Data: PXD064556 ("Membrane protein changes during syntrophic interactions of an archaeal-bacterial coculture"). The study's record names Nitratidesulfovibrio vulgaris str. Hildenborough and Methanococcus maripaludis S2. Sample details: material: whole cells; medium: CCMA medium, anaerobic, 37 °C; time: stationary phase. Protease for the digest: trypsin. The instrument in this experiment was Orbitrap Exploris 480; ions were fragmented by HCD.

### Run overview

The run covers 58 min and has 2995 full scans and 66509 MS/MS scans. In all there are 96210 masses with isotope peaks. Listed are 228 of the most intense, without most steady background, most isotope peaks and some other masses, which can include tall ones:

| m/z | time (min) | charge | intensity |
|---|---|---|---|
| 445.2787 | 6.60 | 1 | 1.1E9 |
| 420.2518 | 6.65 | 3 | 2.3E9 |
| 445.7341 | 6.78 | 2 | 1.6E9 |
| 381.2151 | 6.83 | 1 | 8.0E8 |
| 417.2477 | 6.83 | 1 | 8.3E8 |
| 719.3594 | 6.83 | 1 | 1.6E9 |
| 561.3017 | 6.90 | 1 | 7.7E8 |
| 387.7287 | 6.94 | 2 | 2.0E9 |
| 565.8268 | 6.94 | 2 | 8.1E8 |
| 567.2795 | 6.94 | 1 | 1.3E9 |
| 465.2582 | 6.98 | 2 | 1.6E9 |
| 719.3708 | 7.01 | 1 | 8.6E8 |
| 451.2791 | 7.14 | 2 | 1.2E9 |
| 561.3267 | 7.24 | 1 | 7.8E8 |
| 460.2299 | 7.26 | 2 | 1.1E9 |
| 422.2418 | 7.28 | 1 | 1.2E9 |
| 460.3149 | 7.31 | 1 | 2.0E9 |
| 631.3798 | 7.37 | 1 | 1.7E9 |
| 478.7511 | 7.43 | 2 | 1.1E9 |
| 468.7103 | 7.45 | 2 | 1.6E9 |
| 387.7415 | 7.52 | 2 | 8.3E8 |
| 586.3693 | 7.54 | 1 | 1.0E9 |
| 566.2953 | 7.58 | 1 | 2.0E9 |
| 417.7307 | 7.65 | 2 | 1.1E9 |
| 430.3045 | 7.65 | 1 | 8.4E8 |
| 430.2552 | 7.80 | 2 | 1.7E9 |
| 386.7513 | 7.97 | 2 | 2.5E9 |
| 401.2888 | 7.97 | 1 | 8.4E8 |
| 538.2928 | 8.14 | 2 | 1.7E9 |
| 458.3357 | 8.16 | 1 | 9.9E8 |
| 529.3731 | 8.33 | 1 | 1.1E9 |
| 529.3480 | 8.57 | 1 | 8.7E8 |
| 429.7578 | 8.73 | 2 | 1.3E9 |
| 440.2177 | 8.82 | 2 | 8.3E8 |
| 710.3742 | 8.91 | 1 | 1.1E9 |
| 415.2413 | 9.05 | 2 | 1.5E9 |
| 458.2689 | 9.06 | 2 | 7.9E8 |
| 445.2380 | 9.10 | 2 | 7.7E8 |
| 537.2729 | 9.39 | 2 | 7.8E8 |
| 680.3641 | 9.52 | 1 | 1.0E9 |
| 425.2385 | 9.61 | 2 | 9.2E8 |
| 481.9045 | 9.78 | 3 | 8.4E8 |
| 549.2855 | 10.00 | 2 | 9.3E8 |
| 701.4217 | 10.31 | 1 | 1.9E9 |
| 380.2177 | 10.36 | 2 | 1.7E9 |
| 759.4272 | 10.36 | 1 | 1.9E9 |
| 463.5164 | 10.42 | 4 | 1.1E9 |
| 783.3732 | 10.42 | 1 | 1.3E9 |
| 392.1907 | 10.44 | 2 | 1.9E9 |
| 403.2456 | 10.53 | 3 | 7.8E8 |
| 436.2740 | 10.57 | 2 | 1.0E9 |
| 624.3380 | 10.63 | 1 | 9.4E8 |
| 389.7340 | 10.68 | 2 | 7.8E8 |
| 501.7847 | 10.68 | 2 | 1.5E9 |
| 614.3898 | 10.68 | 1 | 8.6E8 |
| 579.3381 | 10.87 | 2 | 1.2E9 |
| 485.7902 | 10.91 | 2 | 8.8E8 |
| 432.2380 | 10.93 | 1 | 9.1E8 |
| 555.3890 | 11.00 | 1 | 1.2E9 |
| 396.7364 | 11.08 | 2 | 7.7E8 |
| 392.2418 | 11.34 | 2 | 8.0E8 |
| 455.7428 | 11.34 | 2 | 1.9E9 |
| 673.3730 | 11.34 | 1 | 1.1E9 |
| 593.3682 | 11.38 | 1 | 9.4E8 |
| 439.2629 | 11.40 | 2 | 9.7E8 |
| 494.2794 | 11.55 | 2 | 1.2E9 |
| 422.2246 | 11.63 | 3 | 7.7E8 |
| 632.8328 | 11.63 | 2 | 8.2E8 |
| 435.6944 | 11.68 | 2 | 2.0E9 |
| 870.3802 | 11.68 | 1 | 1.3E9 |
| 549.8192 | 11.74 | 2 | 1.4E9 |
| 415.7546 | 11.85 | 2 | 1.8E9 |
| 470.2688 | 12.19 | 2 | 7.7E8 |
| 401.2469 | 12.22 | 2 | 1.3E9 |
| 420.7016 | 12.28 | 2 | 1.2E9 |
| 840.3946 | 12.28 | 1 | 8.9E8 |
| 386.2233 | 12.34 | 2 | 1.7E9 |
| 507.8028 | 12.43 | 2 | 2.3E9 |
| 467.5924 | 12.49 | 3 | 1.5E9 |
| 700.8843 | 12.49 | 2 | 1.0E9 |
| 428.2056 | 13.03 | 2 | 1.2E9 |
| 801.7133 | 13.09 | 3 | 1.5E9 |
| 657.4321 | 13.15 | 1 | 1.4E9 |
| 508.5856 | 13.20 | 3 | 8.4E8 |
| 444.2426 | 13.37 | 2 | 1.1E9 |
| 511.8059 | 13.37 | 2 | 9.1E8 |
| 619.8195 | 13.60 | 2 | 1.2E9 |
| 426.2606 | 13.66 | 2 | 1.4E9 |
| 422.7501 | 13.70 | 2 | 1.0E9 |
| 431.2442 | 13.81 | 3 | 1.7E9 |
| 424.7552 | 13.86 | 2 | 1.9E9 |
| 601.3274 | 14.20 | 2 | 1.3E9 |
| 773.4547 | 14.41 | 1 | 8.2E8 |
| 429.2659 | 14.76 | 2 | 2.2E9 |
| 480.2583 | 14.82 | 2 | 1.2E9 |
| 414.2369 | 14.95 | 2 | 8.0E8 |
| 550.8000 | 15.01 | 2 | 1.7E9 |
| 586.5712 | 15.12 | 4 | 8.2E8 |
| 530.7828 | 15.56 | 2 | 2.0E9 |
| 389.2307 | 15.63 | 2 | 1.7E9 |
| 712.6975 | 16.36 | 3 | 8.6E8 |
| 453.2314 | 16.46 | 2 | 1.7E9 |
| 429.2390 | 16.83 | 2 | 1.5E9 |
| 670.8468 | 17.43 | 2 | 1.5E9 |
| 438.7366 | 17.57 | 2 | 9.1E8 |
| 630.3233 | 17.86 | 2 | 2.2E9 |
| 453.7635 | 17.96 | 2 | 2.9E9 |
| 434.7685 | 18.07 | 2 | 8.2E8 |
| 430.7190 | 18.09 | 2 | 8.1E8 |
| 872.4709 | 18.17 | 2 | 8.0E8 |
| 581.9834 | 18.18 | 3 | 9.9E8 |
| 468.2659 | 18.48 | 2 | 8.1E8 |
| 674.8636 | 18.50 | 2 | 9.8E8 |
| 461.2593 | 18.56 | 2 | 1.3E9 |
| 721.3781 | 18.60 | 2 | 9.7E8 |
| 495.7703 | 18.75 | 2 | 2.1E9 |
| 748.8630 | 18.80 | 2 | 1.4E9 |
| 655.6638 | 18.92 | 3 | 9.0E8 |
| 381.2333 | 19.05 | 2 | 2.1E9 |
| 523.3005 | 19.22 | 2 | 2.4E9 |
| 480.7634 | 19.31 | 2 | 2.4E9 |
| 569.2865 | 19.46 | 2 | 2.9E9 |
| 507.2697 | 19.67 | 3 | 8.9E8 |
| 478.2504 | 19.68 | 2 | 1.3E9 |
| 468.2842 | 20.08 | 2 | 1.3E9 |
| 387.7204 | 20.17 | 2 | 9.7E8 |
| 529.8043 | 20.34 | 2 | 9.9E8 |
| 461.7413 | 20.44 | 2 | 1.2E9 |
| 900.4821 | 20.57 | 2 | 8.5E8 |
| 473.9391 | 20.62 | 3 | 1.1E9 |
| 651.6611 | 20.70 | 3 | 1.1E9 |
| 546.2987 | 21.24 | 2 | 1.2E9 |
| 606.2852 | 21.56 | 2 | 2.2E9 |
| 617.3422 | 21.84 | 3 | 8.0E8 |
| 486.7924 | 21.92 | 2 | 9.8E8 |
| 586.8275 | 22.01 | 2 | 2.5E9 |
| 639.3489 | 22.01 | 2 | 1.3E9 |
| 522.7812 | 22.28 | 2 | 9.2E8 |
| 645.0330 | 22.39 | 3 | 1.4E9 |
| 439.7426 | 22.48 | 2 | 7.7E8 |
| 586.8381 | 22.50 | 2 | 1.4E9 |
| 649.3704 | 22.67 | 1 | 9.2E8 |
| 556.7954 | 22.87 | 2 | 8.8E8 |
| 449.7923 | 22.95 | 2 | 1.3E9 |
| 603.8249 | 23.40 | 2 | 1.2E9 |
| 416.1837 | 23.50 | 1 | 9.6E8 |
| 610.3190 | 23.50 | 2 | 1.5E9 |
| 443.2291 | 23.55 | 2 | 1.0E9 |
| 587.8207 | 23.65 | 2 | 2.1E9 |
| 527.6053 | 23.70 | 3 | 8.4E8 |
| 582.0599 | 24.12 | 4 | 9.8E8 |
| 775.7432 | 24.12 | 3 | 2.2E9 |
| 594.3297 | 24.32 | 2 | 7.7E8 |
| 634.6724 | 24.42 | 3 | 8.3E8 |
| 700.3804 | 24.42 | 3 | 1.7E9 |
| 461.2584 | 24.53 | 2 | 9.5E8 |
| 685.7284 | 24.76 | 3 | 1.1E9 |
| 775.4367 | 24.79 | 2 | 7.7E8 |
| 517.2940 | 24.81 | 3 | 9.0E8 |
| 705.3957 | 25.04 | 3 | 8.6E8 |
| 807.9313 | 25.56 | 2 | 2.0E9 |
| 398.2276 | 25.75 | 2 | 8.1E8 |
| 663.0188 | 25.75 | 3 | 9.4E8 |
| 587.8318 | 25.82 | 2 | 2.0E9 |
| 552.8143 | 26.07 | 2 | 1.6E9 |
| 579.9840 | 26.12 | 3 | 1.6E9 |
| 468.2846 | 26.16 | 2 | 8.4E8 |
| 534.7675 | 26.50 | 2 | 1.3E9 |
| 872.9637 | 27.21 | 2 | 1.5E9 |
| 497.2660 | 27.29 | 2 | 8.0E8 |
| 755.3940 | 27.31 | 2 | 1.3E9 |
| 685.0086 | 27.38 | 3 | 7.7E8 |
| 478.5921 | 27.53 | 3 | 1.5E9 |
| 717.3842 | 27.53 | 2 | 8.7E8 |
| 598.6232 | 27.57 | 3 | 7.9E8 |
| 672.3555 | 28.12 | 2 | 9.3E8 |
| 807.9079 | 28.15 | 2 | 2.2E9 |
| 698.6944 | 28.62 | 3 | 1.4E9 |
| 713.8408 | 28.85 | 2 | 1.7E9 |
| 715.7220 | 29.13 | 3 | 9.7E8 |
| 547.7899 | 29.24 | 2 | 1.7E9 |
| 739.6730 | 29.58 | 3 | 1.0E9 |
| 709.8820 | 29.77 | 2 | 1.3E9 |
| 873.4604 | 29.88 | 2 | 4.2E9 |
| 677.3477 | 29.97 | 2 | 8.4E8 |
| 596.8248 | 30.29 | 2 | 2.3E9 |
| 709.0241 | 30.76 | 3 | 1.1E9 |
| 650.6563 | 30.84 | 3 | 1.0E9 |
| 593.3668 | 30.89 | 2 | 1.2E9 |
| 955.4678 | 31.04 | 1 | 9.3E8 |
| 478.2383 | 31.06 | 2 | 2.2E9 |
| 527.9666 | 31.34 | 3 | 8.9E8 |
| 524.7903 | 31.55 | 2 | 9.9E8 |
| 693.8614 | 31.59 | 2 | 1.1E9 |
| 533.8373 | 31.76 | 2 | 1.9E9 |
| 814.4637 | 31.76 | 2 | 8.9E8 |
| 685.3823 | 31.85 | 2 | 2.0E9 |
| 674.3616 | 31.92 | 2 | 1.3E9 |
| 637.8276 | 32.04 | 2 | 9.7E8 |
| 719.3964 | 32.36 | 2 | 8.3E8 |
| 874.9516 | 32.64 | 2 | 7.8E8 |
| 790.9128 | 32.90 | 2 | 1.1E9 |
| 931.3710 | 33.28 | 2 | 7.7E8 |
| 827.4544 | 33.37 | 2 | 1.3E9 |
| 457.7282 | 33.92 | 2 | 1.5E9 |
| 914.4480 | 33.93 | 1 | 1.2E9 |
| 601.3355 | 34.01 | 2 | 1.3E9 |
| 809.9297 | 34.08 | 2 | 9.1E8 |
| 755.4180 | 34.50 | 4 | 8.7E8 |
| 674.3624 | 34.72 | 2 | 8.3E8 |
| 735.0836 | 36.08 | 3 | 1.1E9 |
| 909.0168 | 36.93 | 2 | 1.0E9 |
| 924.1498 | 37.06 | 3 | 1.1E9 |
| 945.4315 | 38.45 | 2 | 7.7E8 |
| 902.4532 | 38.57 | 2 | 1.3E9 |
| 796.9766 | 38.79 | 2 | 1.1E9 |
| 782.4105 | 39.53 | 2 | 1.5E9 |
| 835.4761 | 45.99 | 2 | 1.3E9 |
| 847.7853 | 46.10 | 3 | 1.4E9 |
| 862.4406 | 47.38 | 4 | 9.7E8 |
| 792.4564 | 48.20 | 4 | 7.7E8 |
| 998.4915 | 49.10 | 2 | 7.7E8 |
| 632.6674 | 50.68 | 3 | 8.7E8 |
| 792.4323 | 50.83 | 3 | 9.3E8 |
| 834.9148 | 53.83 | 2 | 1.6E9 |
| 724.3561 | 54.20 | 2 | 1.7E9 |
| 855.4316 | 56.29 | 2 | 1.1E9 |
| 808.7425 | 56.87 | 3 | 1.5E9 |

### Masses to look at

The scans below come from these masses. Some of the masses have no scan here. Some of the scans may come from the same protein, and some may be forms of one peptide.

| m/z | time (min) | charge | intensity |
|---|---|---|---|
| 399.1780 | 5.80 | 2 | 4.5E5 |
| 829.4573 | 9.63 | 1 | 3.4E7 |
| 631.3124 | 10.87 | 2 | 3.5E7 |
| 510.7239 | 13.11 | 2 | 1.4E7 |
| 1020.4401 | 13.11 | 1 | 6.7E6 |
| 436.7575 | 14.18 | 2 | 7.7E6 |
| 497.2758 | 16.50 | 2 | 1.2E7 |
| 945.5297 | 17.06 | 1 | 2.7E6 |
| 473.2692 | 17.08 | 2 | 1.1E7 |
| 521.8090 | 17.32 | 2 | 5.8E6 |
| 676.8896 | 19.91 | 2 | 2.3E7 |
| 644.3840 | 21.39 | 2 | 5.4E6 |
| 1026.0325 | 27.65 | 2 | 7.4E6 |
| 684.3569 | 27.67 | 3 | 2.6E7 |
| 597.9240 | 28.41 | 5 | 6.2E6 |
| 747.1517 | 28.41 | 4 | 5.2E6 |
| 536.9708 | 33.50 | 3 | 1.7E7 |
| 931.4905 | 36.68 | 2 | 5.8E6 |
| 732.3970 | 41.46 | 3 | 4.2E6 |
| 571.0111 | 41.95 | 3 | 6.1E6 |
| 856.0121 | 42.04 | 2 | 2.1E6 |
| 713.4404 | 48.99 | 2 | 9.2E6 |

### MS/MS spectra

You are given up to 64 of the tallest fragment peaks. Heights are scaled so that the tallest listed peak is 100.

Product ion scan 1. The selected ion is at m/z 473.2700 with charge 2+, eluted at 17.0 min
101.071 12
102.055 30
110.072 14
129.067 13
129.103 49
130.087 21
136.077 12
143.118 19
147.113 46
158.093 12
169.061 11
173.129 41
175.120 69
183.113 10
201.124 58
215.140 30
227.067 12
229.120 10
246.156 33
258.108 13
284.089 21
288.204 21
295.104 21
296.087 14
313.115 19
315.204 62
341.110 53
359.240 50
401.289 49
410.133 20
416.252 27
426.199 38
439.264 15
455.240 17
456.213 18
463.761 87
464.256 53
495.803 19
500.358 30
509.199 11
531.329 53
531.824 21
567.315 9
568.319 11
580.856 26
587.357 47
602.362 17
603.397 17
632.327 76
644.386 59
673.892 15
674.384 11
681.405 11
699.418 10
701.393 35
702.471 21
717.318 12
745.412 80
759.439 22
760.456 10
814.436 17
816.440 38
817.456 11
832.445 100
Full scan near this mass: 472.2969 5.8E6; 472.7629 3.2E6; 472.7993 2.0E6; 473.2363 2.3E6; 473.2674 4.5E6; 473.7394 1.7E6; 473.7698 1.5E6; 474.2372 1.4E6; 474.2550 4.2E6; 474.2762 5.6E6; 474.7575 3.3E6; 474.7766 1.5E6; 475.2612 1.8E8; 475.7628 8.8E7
Proposed peptide: LSLTDTPAK, probability 99%
Source protein: Nif-specific regulatory protein (nifA-1, Q72AP3, Nitratidesulfovibrio vulgaris)
Peak assignments: 147.113 -> y1, 315.204 -> y3, 416.252 -> y4, 632.327 -> y6, 745.412 -> y7, 832.445 -> y8, 201.124 -> b2, 129.103 -> y1-H2O, 130.087 -> y1-NH3, 814.436 -> y8-H2O, 183.113 -> b2-H2O, 173.129 -> a2

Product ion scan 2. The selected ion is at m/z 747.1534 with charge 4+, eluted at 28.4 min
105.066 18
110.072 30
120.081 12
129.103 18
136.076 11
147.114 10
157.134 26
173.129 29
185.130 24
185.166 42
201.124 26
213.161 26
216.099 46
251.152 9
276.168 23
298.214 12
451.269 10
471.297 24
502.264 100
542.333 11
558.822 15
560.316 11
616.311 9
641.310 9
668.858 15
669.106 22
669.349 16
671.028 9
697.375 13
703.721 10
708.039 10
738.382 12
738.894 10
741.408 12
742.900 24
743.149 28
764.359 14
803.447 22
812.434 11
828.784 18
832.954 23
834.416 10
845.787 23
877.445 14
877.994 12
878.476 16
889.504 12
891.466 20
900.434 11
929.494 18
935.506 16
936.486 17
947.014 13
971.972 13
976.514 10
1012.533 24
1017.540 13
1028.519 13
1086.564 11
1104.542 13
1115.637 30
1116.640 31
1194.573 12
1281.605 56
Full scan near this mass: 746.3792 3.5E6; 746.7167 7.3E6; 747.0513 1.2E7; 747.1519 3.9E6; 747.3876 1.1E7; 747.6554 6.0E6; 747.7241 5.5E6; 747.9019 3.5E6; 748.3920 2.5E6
Proposed peptide: SLLHTLAENHDFKRPHIVIFDPETR, probability 90%
Source protein: Nif-specific regulatory protein (nifA-1, Q72AP3, Nitratidesulfovibrio vulgaris)
Peak assignments: 276.168 -> y2, 502.264 -> y4, 764.359 -> y6, 877.445 -> y7, 976.514 -> y8, 877.994 -> y14++, 935.506 -> y15++, 845.787 -> y21+++, 891.466 -> y22+++, 201.124 -> b2, 451.269 -> b4, 616.311 -> b11++, 703.721 -> b18+++, 741.408 -> b19+++, 828.784 -> b21+++, 173.129 -> a2, 742.900 -> prec-NH3++++, 110.072 -> immonium H, 120.081 -> immonium F, 743.149 -> prec-NH3++++ 13C
Probable co-eluting peptide: ALLAADGHVTSVGDEGGFAPNLK/3 at m/z 747.05, with 147.114 -> y1, 185.130 -> b2, 298.214 -> b3, 471.297 -> y4, 542.333 -> y5, 803.447 -> y8, 1104.542 -> y11

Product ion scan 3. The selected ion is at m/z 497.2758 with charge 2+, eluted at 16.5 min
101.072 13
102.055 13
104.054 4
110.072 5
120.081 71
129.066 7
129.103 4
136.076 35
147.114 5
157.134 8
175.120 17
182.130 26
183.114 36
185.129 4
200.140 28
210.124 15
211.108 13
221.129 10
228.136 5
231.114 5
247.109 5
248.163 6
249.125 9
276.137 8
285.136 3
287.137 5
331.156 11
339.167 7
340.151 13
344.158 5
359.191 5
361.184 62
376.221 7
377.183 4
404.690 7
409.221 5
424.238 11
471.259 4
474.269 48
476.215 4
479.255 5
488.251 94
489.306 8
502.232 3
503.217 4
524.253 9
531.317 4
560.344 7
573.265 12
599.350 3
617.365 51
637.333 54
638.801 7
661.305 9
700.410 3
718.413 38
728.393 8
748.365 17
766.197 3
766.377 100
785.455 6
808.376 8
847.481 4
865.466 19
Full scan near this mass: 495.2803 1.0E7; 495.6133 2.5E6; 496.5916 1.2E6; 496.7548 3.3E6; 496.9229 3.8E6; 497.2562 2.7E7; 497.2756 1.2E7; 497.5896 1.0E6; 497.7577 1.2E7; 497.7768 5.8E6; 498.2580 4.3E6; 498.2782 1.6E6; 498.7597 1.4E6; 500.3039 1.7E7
Proposed peptide: GAFTGAIQTK, probability 99%
Source protein: Nif-specific regulatory protein (nifA-1, Q72AP3, Nitratidesulfovibrio vulgaris)
Peak assignments: 147.114 -> y1, 248.163 -> y2, 376.221 -> y3, 489.306 -> y4, 560.344 -> y5, 617.365 -> y6, 718.413 -> y7, 129.066 -> b2, 276.137 -> b3, 377.183 -> b4, 129.103 -> y1-H2O, 359.191 -> y3-NH3, 599.350 -> y6-H2O, 700.410 -> y7-H2O, 847.481 -> y8-H2O, 424.238 -> y8-H2O++, 101.072 -> a2, 120.081 -> immonium F
Probable co-eluting peptide: QVEYLGER/2 at m/z 497.25, with 175.120 -> y1, 228.136 -> b2, 361.184 -> y3, 474.269 -> y4, 637.333 -> y5, 766.377 -> y6

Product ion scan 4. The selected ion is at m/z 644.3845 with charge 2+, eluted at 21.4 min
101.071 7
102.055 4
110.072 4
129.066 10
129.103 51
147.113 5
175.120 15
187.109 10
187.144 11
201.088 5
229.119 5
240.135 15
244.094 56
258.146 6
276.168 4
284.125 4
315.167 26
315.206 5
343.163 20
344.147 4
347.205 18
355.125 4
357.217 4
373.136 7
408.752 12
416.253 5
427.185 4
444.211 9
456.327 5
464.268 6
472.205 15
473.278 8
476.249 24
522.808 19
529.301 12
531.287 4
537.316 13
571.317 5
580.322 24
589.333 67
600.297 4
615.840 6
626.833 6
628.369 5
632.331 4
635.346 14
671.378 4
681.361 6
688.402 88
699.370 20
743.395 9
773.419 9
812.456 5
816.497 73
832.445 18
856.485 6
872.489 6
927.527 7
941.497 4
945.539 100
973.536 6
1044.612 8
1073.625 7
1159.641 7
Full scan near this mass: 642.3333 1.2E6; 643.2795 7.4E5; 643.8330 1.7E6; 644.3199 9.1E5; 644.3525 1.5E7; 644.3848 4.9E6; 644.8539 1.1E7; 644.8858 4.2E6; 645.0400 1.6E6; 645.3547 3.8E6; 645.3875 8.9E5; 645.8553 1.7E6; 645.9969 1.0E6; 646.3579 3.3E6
Compared with scan 1, this peptide measures about 342.23 Da heavier. The peaks in common include scan 1's y1, y3, y4, y6 and y8.
Proposed peptide: TLKLSLTDTPAK, probability 99%
Source protein: Nif-specific regulatory protein (nifA-1, Q72AP3, Nitratidesulfovibrio vulgaris)
Peak assignments: 147.113 -> y1, 315.206 -> y3, 416.253 -> y4, 531.287 -> y5, 632.331 -> y6, 832.445 -> y8, 945.539 -> y9, 473.278 -> y9++, 1073.625 -> y10, 537.316 -> y10++, 456.327 -> b4, 129.103 -> y1-H2O, 927.527 -> y9-H2O, 464.268 -> y9-H2O++, 187.144 -> a2
Probable co-eluting peptide: GADVEKVIEATR/2 at m/z 644.35, with 129.066 -> b2, 175.120 -> y1, 244.094 -> b3, 276.168 -> y2, 343.163 -> b4, 347.205 -> y3, 472.205 -> b5, 476.249 -> y4, 589.333 -> y5, 688.402 -> y6, 699.370 -> b7, 812.456 -> b8, 816.497 -> y7, 941.497 -> b9, 1044.612 -> y9, 1159.641 -> y10

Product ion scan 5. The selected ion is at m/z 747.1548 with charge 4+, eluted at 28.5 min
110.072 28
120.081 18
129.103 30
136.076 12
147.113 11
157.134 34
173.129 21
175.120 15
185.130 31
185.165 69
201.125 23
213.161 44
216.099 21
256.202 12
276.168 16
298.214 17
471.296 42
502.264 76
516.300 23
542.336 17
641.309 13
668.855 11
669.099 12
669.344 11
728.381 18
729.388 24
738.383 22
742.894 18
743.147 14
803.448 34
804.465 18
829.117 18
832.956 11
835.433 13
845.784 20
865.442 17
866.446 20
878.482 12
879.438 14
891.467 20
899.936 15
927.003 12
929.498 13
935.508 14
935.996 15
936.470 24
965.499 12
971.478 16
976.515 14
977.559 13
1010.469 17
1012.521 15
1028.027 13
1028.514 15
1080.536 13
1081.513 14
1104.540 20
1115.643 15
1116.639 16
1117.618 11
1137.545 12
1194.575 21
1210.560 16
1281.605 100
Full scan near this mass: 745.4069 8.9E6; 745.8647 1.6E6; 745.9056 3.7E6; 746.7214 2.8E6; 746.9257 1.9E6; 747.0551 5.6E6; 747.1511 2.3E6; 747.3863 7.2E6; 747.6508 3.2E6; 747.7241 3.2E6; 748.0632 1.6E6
Same precursor as scan 2 and at about the same time. Shared peaks include scan 2's b2, y2, y4, y8, y15++, y21+++ and y22+++.
Proposed peptide: SLLHTLAENHDFKRPHIVIFDPETR, probability 90%
Source protein: Nif-specific regulatory protein (nifA-1, Q72AP3, Nitratidesulfovibrio vulgaris)
Peak assignments: 175.120 -> y1, 276.168 -> y2, 502.264 -> y4, 976.515 -> y8, 804.465 -> y13++, 935.508 -> y15++, 845.784 -> y21+++, 891.467 -> y22+++, 668.855 -> y22++++, 201.125 -> b2, 927.003 -> y15-NH3++, 173.129 -> a2, 742.894 -> prec-NH3++++, 110.072 -> immonium H, 120.081 -> immonium F, 743.147 -> prec-NH3++++ 13C
Probable co-eluting peptide: ALLAADGHVTSVGDEGGFAPNLK/3 at m/z 747.05, with 147.113 -> y1, 185.130 -> b2, 298.214 -> b3, 471.296 -> y4, 542.336 -> y5, 803.448 -> y8, 1104.540 -> y11

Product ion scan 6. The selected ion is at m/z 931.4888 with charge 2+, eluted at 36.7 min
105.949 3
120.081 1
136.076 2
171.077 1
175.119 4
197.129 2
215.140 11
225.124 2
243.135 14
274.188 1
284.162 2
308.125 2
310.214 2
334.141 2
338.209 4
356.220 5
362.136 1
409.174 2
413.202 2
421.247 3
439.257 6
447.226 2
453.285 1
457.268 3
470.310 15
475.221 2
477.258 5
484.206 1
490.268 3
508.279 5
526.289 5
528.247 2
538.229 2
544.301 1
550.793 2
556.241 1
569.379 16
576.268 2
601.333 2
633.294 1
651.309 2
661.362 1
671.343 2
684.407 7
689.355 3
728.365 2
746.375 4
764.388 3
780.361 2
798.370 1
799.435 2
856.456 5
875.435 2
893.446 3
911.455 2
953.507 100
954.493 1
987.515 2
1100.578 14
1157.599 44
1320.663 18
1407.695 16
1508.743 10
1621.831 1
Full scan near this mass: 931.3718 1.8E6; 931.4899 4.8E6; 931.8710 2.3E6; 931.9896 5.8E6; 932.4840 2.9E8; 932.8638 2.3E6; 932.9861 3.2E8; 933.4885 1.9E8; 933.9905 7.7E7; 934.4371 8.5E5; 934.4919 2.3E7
Proposed peptide: GTLFLDEVGELSPSAQAK, probability 60%
Source protein: Nif-specific regulatory protein (nifA-1, Q72AP3, Nitratidesulfovibrio vulgaris), if the peptide is right
Peak assignments: 601.333 -> y6, 987.515 -> y10, 875.435 -> b8, 671.343 -> y7-NH3, 120.081 -> immonium F
Probable co-eluting peptide: ELLTSYGFPGDDVPVVR/2 at m/z 932.48, with 175.119 -> y1, 243.135 -> b2, 274.188 -> y2, 356.220 -> b3, 457.268 -> b4, 470.310 -> y4, 544.301 -> b5, 569.379 -> y5, 684.407 -> y6, 799.435 -> y7, 856.456 -> y8, 911.455 -> b8, 953.507 -> y9, 1100.578 -> y10, 1157.599 -> y11, 1320.663 -> y12, 1407.695 -> y13, 1508.743 -> y14, 1621.831 -> y15

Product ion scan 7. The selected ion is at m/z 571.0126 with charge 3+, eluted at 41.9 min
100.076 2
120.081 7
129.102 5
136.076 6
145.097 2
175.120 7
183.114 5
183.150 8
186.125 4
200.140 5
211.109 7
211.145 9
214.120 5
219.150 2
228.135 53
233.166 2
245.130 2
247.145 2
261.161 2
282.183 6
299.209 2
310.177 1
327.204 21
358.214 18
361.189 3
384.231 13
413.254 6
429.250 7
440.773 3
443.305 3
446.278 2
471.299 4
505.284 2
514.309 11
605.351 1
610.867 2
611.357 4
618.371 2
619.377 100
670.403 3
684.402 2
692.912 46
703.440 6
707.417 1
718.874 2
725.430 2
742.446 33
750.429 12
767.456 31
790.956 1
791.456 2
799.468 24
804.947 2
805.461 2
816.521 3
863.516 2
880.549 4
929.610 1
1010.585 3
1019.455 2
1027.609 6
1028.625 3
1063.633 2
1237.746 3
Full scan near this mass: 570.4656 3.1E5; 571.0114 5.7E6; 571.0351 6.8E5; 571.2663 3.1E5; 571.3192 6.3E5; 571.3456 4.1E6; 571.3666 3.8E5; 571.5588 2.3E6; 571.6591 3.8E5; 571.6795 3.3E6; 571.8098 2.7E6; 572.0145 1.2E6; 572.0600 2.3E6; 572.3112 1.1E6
Proposed peptide: INVFPIFIPPLRER, probability 99%
Source protein: Nif-specific regulatory protein (nifA-1, Q72AP3, Nitratidesulfovibrio vulgaris)
Peak assignments: 175.120 -> y1, 670.403 -> y5, 767.456 -> y6, 384.231 -> y6++, 880.549 -> y7, 440.773 -> y7++, 1027.609 -> y8, 514.309 -> y8++, 1237.746 -> y10, 619.377 -> y10++, 692.912 -> y11++, 742.446 -> y12++, 799.468 -> y13++, 228.135 -> b2, 327.204 -> b3, 750.429 -> y6-NH3, 863.516 -> y7-NH3, 1010.585 -> y8-NH3, 610.867 -> y10-NH3++, 790.956 -> y13-NH3++, 211.109 -> b2-NH3, 310.177 -> b3-NH3, 200.140 -> a2, 299.209 -> a3, 183.150 -> PI-CO internal, 186.125 -> NV-CO internal, 211.145 -> PI internal, 214.120 -> NV internal, 219.150 -> VF-CO internal, 233.166 -> IF-CO internal, 245.130 -> FP internal, 247.145 -> VF internal, 261.161 -> IF internal, 358.214 -> FPI internal, 361.189 -> NVF internal, 471.299 -> PIFI internal, 505.284 -> FPIF internal, 120.081 -> immonium F, 791.456 -> y13-NH3++ 13C

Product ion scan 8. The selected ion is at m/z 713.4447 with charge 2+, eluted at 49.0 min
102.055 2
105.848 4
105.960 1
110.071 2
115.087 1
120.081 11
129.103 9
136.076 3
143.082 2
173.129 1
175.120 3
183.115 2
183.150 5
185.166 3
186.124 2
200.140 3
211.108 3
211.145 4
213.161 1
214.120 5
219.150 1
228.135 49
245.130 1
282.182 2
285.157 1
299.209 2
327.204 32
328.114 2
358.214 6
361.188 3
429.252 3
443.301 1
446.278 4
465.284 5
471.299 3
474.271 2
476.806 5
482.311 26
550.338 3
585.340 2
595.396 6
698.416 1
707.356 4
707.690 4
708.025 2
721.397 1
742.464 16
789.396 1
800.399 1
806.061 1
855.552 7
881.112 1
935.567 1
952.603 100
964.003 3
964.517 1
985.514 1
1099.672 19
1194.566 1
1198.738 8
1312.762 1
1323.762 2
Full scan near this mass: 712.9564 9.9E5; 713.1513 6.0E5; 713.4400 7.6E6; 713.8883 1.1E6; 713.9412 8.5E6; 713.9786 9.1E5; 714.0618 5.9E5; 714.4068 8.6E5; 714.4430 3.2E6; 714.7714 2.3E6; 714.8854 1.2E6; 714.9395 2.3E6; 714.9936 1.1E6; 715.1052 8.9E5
Compared with scan 7, the neutral mass is about 285.14 Da lighter. Recurring here: that scan's b2, b3 and y1. Moved by the same mass, divided by the ion's charge: that scan's y6 to 482.311 (y4 here), y7 to 595.396 (y5 here), y8 to 742.464 (y6 here), y10 to 952.603 (y8 here), y10++ to 476.806 (y8++ here).
Proposed peptide: INVFPIFIPPLR, probability 90%
Source protein: Nif-specific regulatory protein (nifA-1, Q72AP3, Nitratidesulfovibrio vulgaris)
Peak assignments: 175.120 -> y1, 482.311 -> y4, 595.396 -> y5, 742.464 -> y6, 855.552 -> y7, 952.603 -> y8, 476.806 -> y8++, 1099.672 -> y9, 550.338 -> y9++, 1198.738 -> y10, 228.135 -> b2, 327.204 -> b3, 474.271 -> b4, 465.284 -> y4-NH3, 935.567 -> y8-NH3, 211.108 -> b2-NH3, 200.140 -> a2, 299.209 -> a3, 446.278 -> a4, 183.150 -> PI-CO internal, 186.124 -> NV-CO internal, 211.145 -> PI internal, 214.120 -> NV internal, 245.130 -> FP internal, 358.214 -> FPI internal, 361.188 -> NVF internal, 471.299 -> PIFI internal, 120.081 -> immonium F

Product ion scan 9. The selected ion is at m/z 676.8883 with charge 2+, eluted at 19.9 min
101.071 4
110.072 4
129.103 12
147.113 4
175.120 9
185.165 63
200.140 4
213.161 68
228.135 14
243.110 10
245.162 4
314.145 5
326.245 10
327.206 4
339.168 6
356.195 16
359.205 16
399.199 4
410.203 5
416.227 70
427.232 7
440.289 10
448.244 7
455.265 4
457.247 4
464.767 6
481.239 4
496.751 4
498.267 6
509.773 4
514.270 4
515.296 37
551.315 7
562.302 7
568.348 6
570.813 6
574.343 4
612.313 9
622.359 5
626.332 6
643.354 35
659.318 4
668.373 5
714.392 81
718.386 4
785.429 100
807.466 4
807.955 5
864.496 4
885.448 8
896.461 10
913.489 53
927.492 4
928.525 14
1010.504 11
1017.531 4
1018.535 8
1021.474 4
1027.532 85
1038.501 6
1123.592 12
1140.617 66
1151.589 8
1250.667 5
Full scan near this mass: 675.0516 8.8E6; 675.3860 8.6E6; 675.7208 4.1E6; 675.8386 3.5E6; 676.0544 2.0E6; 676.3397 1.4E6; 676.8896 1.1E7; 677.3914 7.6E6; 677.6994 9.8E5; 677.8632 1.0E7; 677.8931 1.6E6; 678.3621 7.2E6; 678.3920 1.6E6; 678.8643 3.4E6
Proposed peptide: LVLNQAAQVGPSR, probability 99%
Source protein: Nif-specific regulatory protein (nifA-1, Q72AP3, Nitratidesulfovibrio vulgaris)
Peak assignments: 175.120 -> y1, 359.205 -> y3, 416.227 -> y4, 515.296 -> y5, 643.354 -> y6, 714.392 -> y7, 785.429 -> y8, 913.489 -> y9, 457.247 -> y9++, 1027.532 -> y10, 514.270 -> y10++, 1140.617 -> y11, 570.813 -> y11++, 213.161 -> b2, 326.245 -> b3, 440.289 -> b4, 568.348 -> b5, 399.199 -> y4-NH3, 498.267 -> y5-NH3, 626.332 -> y6-NH3, 896.461 -> y9-NH3, 448.244 -> y9-H2O++, 1010.504 -> y10-NH3, 1123.592 -> y11-NH3, 562.302 -> y11-NH3++, 622.359 -> b6-NH3, 185.165 -> a2, 668.373 -> prec-NH3++, 200.140 -> LN-CO internal, 228.135 -> LN internal, 243.110 -> NQ internal, 314.145 -> NQA internal, 327.206 -> VLN internal, 356.195 -> LNQ internal, 427.232 -> LNQA internal, 455.265 -> VLNQ internal, 101.071 -> immonium Q

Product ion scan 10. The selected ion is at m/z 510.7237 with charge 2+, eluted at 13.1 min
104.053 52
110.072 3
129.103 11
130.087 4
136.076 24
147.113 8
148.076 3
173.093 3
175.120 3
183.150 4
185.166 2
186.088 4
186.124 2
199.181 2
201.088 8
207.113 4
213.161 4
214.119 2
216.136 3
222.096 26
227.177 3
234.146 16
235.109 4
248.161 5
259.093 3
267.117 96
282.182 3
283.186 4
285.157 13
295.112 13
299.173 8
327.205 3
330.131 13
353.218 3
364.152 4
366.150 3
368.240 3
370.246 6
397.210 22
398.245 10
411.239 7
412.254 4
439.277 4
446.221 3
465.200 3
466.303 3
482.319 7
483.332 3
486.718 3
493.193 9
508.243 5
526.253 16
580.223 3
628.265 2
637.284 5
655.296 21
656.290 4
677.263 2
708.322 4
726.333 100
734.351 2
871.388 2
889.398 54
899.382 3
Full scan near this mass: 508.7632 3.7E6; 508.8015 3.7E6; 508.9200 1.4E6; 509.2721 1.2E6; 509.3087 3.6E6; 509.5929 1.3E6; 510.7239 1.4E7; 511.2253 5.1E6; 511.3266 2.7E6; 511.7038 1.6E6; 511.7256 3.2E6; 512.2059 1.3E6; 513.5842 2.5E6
Proposed peptide: MYAEEYSK, probability 99%
Source protein: Nif-specific regulatory protein (nifA-1, Q72AP3, Nitratidesulfovibrio vulgaris)
Peak assignments: 147.113 -> y1, 234.146 -> y2, 397.210 -> y3, 526.253 -> y4, 655.296 -> y5, 726.333 -> y6, 889.398 -> y7, 295.112 -> b2, 366.150 -> b3, 129.103 -> y1-H2O, 130.087 -> y1-NH3, 216.136 -> y2-H2O, 508.243 -> y4-H2O, 637.284 -> y5-H2O, 708.322 -> y6-H2O, 871.388 -> y7-H2O, 267.117 -> a2, 173.093 -> AE-CO internal, 201.088 -> AE internal, 207.113 -> YA-CO internal, 235.109 -> YA internal, 259.093 -> EE internal, 330.131 -> AEE internal, 364.152 -> YAE internal, 493.193 -> YAEE internal, 104.053 -> immonium M, 136.076 -> immonium Y

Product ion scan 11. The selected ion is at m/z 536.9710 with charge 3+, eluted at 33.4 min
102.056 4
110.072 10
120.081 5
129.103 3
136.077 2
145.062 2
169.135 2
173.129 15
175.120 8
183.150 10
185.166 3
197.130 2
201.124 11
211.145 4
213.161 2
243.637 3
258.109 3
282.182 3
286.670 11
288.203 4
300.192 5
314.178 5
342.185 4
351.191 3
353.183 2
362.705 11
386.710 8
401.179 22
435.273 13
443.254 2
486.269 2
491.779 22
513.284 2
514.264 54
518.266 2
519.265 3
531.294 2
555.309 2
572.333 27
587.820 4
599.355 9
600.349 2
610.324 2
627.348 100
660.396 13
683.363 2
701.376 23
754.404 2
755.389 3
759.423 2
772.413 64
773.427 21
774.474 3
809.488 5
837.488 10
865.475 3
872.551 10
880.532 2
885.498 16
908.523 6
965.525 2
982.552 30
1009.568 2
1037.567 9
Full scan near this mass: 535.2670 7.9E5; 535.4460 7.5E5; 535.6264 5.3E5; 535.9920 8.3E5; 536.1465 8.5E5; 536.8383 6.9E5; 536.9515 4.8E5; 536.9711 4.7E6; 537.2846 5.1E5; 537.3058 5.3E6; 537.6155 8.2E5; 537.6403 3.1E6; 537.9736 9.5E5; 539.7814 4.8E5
Proposed peptide: REDILPIAEHFLR, probability 99%
Source protein: Nif-specific regulatory protein (nifA-1, Q72AP3, Nitratidesulfovibrio vulgaris)
Peak assignments: 175.120 -> y1, 288.203 -> y2, 435.273 -> y3, 572.333 -> y4, 286.670 -> y4++, 701.376 -> y5, 351.191 -> y5++, 772.413 -> y6, 386.710 -> y6++, 885.498 -> y7, 443.254 -> y7++, 982.552 -> y8, 491.779 -> y8++, 401.179 -> b3, 514.264 -> b4, 627.348 -> b5, 314.178 -> b5++, 362.705 -> b6++, 837.488 -> b7, 908.523 -> b8, 1037.567 -> b9, 587.820 -> b10++, 555.309 -> y4-NH3, 683.363 -> y5-H2O, 342.185 -> y5-H2O++, 754.404 -> y6-H2O, 755.389 -> y6-NH3, 965.525 -> y8-NH3, 610.324 -> b5-NH3, 486.269 -> a4, 599.355 -> a5, 809.488 -> a7, 880.532 -> a8, 1009.568 -> a9, 531.294 -> prec-NH3+++, 183.150 -> LP-CO internal, 211.145 -> LP internal, 282.182 -> PIA internal, 102.056 -> immonium E, 110.072 -> immonium H, 120.081 -> immonium F

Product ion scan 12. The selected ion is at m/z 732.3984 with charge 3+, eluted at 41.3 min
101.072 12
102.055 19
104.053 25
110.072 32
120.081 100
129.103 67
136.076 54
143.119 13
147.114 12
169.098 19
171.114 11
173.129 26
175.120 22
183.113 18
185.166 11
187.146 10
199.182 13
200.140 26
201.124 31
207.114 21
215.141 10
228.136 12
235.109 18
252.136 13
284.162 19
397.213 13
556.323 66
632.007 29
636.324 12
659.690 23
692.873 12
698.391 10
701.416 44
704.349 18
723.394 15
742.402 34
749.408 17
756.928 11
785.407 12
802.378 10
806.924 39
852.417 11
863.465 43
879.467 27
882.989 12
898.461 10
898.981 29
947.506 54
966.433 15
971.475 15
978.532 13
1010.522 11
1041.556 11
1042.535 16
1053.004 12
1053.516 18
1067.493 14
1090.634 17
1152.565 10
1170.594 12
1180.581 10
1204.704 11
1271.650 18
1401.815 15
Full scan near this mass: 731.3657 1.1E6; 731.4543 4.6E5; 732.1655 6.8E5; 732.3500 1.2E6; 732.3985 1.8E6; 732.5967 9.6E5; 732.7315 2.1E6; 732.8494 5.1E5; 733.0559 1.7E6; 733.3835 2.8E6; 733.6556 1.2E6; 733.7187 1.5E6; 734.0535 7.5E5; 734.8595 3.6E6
Proposed peptide: ISTPAIDLLTQYHWPGNIR, probability 99%
Source protein: Nif-specific regulatory protein (nifA-1, Q72AP3, Nitratidesulfovibrio vulgaris)
Peak assignments: 175.120 -> y1, 556.323 -> y5, 742.402 -> y6, 879.467 -> y7, 1042.535 -> y8, 1170.594 -> y9, 1271.650 -> y10, 636.324 -> y10++, 692.873 -> y11++, 749.408 -> y12++, 806.924 -> y13++, 863.465 -> y14++, 898.981 -> y15++, 947.506 -> y16++, 632.007 -> y16+++, 1041.556 -> y18++, 201.124 -> b2, 698.391 -> b7, 183.113 -> b2-H2O, 284.162 -> b3-H2O, 173.129 -> a2, 169.098 -> PA internal, 187.146 -> LT-CO internal, 200.140 -> NI-CO internal, 215.141 -> LT internal, 228.136 -> NI internal, 397.213 -> PAID internal, 101.072 -> immonium Q, 110.072 -> immonium H, 136.076 -> immonium Y

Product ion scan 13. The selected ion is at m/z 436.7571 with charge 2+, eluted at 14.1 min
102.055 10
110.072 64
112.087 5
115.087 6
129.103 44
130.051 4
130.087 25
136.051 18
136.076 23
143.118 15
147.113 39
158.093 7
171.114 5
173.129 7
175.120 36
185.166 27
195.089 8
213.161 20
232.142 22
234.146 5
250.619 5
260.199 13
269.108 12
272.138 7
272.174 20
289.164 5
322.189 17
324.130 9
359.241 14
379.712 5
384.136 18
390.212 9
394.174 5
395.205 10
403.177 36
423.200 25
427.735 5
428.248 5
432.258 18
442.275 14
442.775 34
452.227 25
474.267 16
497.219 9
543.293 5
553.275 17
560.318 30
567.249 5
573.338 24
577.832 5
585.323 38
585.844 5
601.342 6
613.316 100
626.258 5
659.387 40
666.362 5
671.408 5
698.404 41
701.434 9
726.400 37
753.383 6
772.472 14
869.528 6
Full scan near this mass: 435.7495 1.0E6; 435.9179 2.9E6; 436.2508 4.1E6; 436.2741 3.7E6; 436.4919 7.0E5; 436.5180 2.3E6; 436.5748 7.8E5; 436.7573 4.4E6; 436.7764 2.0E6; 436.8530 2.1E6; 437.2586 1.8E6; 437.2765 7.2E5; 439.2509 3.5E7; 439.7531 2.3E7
Proposed peptide: RDMPLIK, probability 65%
Source protein: Nif-specific regulatory protein (nifA-1, Q72AP3, Nitratidesulfovibrio vulgaris), if the peptide is right
Peak assignments: 147.113 -> y1, 260.199 -> y2, 272.138 -> b2, 403.177 -> b3, 250.619 -> b4++, 613.316 -> b5, 726.400 -> b6, 129.103 -> y1-H2O, 130.087 -> y1-NH3, 585.323 -> a5, 698.404 -> a6, 428.248 -> prec-NH3++, 112.087 -> immonium R-NH3

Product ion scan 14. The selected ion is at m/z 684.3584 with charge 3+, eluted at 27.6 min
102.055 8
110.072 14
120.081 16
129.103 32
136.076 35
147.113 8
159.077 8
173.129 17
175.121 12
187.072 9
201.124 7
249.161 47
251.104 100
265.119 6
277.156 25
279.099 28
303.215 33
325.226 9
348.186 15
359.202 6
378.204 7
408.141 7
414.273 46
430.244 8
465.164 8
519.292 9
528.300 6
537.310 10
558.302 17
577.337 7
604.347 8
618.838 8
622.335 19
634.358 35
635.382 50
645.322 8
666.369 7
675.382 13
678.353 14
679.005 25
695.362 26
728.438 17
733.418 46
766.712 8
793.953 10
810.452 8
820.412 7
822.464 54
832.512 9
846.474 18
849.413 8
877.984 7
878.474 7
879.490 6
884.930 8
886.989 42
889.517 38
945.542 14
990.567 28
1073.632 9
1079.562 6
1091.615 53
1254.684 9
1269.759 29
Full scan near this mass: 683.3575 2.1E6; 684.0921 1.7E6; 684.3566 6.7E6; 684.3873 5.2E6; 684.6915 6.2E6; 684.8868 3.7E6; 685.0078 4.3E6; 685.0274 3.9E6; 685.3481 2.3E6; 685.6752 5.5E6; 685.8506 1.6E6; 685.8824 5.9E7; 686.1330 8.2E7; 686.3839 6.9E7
Proposed peptide: GESGTGKELLAEAIHQASPR, probability 90%; DYEGMSVPVKVIVDTDKR, probability 5%
More than one peptide fits the precursor and some of the fragments.
Source protein: Nif-specific regulatory protein (nifA-1, Q72AP3, Nitratidesulfovibrio vulgaris)
Peak assignments under the best match: 175.121 -> y1, 359.202 -> y3, 430.244 -> y4, 558.302 -> y5, 695.362 -> y6, 348.186 -> y6++, 879.490 -> y8, 1079.562 -> y10, 810.452 -> y15++, 622.335 -> y18+++, 187.072 -> b2, 159.077 -> a2, 678.353 -> prec-H2O+++, 102.055 -> immonium E, 110.072 -> immonium H
Probable co-eluting peptide: IYTTGVVGYPGLK/2 at m/z 684.39, with 147.113 -> y1, 277.156 -> b2, 378.204 -> b3, 414.273 -> y4, 577.337 -> y5, 634.358 -> y6, 889.517 -> y9, 990.567 -> y10, 1091.615 -> y11, 1254.684 -> y12

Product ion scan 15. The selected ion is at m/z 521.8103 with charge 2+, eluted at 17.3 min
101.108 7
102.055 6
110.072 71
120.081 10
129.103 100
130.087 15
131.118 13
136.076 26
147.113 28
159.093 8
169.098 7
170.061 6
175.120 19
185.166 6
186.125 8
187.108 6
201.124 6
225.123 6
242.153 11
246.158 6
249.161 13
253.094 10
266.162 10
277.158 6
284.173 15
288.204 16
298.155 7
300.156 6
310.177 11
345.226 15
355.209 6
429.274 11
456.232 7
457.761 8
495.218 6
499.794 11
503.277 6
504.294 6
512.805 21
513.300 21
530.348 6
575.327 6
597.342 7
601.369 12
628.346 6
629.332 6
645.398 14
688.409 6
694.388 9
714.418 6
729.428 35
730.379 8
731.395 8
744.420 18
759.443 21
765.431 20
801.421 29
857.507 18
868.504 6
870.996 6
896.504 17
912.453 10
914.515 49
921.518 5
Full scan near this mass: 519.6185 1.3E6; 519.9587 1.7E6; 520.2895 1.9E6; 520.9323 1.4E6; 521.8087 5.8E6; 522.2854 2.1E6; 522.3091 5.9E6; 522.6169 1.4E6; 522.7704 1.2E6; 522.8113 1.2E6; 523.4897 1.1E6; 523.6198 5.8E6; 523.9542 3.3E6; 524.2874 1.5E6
Proposed peptide: KGLFELAHK, probability 99%
Source protein: Nif-specific regulatory protein (nifA-1, Q72AP3, Nitratidesulfovibrio vulgaris)
Peak assignments: 147.113 -> y1, 284.173 -> y2, 355.209 -> y3, 597.342 -> y5, 914.515 -> y8, 457.761 -> y8++, 186.125 -> b2, 575.327 -> b5, 688.409 -> b6, 759.443 -> b7, 896.504 -> b8, 129.103 -> y1-H2O, 130.087 -> y1-NH3, 266.162 -> y2-H2O, 169.098 -> b2-NH3, 101.108 -> a1, 868.504 -> a8, 512.805 -> prec-H2O++, 513.300 -> prec-NH3++, 102.055 -> immonium E, 110.072 -> immonium H, 120.081 -> immonium F

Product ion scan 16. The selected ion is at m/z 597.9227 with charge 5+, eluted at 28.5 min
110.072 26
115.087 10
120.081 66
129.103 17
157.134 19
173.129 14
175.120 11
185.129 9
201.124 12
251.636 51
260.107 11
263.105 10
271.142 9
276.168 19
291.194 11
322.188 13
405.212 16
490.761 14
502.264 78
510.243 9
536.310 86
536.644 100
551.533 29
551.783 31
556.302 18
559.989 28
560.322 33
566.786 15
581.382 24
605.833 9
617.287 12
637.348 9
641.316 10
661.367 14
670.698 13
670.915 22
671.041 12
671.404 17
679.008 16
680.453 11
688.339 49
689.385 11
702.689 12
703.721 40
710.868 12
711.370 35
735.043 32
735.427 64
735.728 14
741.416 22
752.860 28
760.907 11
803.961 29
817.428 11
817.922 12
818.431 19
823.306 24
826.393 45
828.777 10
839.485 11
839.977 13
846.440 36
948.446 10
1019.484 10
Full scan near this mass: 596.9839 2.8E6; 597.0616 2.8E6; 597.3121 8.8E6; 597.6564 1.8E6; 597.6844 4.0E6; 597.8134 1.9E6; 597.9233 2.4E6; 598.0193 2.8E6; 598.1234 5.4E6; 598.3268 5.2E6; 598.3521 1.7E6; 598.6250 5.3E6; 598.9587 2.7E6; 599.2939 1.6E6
The same neutral mass as scan 2, at another charge and at about the same time. The peaks in common include scan 2's b2, b18+++, b19+++, b21+++, y2 and y4.
Proposed peptide: SLLHTLAENHDFKRPHIVIFDPETR, probability 90%
Source protein: Nif-specific regulatory protein (nifA-1, Q72AP3, Nitratidesulfovibrio vulgaris)
Peak assignments: 175.120 -> y1, 276.168 -> y2, 405.212 -> y3, 502.264 -> y4, 251.636 -> y4++, 617.287 -> y5, 536.644 -> y13+++, 201.124 -> b2, 670.698 -> b17+++, 703.721 -> b18+++, 741.416 -> b19+++, 828.777 -> b21+++, 173.129 -> a2, 110.072 -> immonium H, 120.081 -> immonium F

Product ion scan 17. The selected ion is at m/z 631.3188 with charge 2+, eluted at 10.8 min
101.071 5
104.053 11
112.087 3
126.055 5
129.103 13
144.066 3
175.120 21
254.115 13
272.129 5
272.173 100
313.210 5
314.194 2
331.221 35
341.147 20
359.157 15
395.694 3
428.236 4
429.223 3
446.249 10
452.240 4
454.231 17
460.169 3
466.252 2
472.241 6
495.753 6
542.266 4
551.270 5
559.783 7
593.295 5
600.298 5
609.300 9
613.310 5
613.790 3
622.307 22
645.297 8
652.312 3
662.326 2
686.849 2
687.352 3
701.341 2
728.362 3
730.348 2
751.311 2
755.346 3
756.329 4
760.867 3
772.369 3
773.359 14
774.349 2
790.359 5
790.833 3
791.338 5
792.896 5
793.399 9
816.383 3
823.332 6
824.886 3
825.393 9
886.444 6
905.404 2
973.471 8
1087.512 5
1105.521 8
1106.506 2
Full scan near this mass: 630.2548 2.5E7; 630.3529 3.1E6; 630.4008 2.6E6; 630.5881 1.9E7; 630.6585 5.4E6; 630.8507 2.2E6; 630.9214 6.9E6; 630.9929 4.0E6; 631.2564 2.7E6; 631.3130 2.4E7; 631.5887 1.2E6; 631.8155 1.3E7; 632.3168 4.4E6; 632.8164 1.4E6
Proposed peptide: [+42.0106]-TQSIQTDDRR, probability 90%
Source protein: Nif-specific regulatory protein (nifA-1, Q72AP3, Nitratidesulfovibrio vulgaris)
Peak assignments: 175.120 -> y1, 331.221 -> y2, 446.249 -> y3, 662.326 -> y5, 395.694 -> y6++, 452.240 -> y7++, 495.753 -> y8++, 559.783 -> y9++, 144.066 -> b1, 359.157 -> b3, 472.241 -> b4, 600.298 -> b5, 816.383 -> b7, 1087.512 -> b9, 313.210 -> y2-H2O, 314.194 -> y2-NH3, 428.236 -> y3-H2O, 429.223 -> y3-NH3, 645.297 -> y5-NH3, 772.369 -> y6-H2O, 773.359 -> y6-NH3, 886.444 -> y7-NH3, 973.471 -> y8-NH3, 551.270 -> y9-NH3++, 254.115 -> b2-H2O, 341.147 -> b3-H2O, 454.231 -> b4-H2O, 622.307 -> prec-H2O++, 460.169 -> QTDD internal, 101.071 -> immonium Q, 112.087 -> immonium R-NH3

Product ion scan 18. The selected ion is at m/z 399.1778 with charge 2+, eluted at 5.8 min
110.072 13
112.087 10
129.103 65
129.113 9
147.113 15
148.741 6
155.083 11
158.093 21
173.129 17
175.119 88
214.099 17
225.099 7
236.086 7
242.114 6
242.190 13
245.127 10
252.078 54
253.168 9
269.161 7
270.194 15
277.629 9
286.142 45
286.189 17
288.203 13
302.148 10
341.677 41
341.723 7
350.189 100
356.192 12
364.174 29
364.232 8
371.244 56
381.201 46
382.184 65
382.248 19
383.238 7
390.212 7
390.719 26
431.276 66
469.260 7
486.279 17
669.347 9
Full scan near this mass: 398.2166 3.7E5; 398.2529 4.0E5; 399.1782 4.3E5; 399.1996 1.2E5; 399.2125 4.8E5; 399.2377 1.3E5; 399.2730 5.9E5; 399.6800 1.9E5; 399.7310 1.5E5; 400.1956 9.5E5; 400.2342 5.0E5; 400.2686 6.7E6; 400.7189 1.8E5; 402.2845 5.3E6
Proposed peptide: not identified

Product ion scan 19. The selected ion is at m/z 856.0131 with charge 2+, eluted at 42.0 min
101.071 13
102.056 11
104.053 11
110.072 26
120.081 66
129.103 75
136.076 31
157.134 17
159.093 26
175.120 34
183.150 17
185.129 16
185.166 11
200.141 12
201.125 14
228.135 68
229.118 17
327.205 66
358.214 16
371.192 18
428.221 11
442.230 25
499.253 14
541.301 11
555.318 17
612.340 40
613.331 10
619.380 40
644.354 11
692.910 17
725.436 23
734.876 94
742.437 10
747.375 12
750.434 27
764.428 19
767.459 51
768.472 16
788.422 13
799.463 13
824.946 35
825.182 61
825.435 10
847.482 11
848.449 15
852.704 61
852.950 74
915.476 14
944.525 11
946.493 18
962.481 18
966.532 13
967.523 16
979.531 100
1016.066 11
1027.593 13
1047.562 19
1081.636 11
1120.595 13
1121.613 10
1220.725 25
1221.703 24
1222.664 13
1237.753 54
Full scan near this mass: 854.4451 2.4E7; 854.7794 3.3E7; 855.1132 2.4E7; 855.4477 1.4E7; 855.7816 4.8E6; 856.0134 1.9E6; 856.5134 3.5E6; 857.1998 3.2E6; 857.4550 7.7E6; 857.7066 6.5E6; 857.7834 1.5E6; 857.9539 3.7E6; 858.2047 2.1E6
Same neutral mass as scan 7, at another charge and at about the same time. The peaks in common include that scan's y1, y6, y8, y10, y10++, y11++, y12++ and y13++.
Proposed peptide: INVFPIFIPPLRER, probability 99%
Source protein: Nif-specific regulatory protein (nifA-1, Q72AP3, Nitratidesulfovibrio vulgaris)
Peak assignments: 175.120 -> y1, 767.459 -> y6, 1027.593 -> y8, 1237.753 -> y10, 619.380 -> y10++, 692.910 -> y11++, 742.437 -> y12++, 799.463 -> y13++, 228.135 -> b2, 327.205 -> b3, 750.434 -> y6-NH3, 1220.725 -> y10-NH3, 200.141 -> a2, 847.482 -> prec-NH3++, 358.214 -> FPI internal, 102.056 -> immonium E, 120.081 -> immonium F

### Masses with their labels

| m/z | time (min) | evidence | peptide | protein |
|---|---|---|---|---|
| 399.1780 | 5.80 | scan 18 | no label | - |
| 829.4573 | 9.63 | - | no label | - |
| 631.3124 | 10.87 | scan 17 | [+42.0106]-TQSIQTDDRR | nifA-1 |
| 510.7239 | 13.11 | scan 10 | MYAEEYSK | nifA-1 |
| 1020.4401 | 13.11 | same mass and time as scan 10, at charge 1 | MYAEEYSK | nifA-1 |
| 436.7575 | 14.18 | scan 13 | RDMPLIK (uncertain) | nifA-1, if the peptide is right |
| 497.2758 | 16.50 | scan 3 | GAFTGAIQTK | nifA-1 |
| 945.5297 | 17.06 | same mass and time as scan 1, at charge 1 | LSLTDTPAK | nifA-1 |
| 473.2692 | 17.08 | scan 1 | LSLTDTPAK | nifA-1 |
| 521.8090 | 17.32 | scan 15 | KGLFELAHK | nifA-1 |
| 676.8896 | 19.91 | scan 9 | LVLNQAAQVGPSR | nifA-1 |
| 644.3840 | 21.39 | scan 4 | TLKLSLTDTPAK | nifA-1 |
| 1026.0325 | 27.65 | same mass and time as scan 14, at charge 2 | GESGTGKELLAEAIHQASPR | nifA-1 |
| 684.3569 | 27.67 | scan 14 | GESGTGKELLAEAIHQASPR | nifA-1 |
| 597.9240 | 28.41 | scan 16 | SLLHTLAENHDFKRPHIVIFDPETR | nifA-1 |
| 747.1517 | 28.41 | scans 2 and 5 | SLLHTLAENHDFKRPHIVIFDPETR | nifA-1 |
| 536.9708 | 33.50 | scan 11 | REDILPIAEHFLR | nifA-1 |
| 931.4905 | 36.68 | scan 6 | GTLFLDEVGELSPSAQAK (uncertain) | nifA-1, if the peptide is right |
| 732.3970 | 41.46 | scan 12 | ISTPAIDLLTQYHWPGNIR | nifA-1 |
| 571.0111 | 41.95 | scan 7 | INVFPIFIPPLRER | nifA-1 |
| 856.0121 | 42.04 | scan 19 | INVFPIFIPPLRER | nifA-1 |
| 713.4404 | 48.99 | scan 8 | INVFPIFIPPLR | nifA-1 |

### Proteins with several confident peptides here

- Scans 1, 2, 3, 4, 5, 7, 8, 9, 10, 11, 12, 14, 15, 16, 17 and 19: 13 peptides of Nif-specific regulatory protein (nifA-1, Q72AP3, Nitratidesulfovibrio vulgaris). These scans cover residues 2-11, 38-74, 219-231, 238-257, 285-303, 371-405 and 410-428 of its 529 residues. Scans 6 and 13 may belong here too.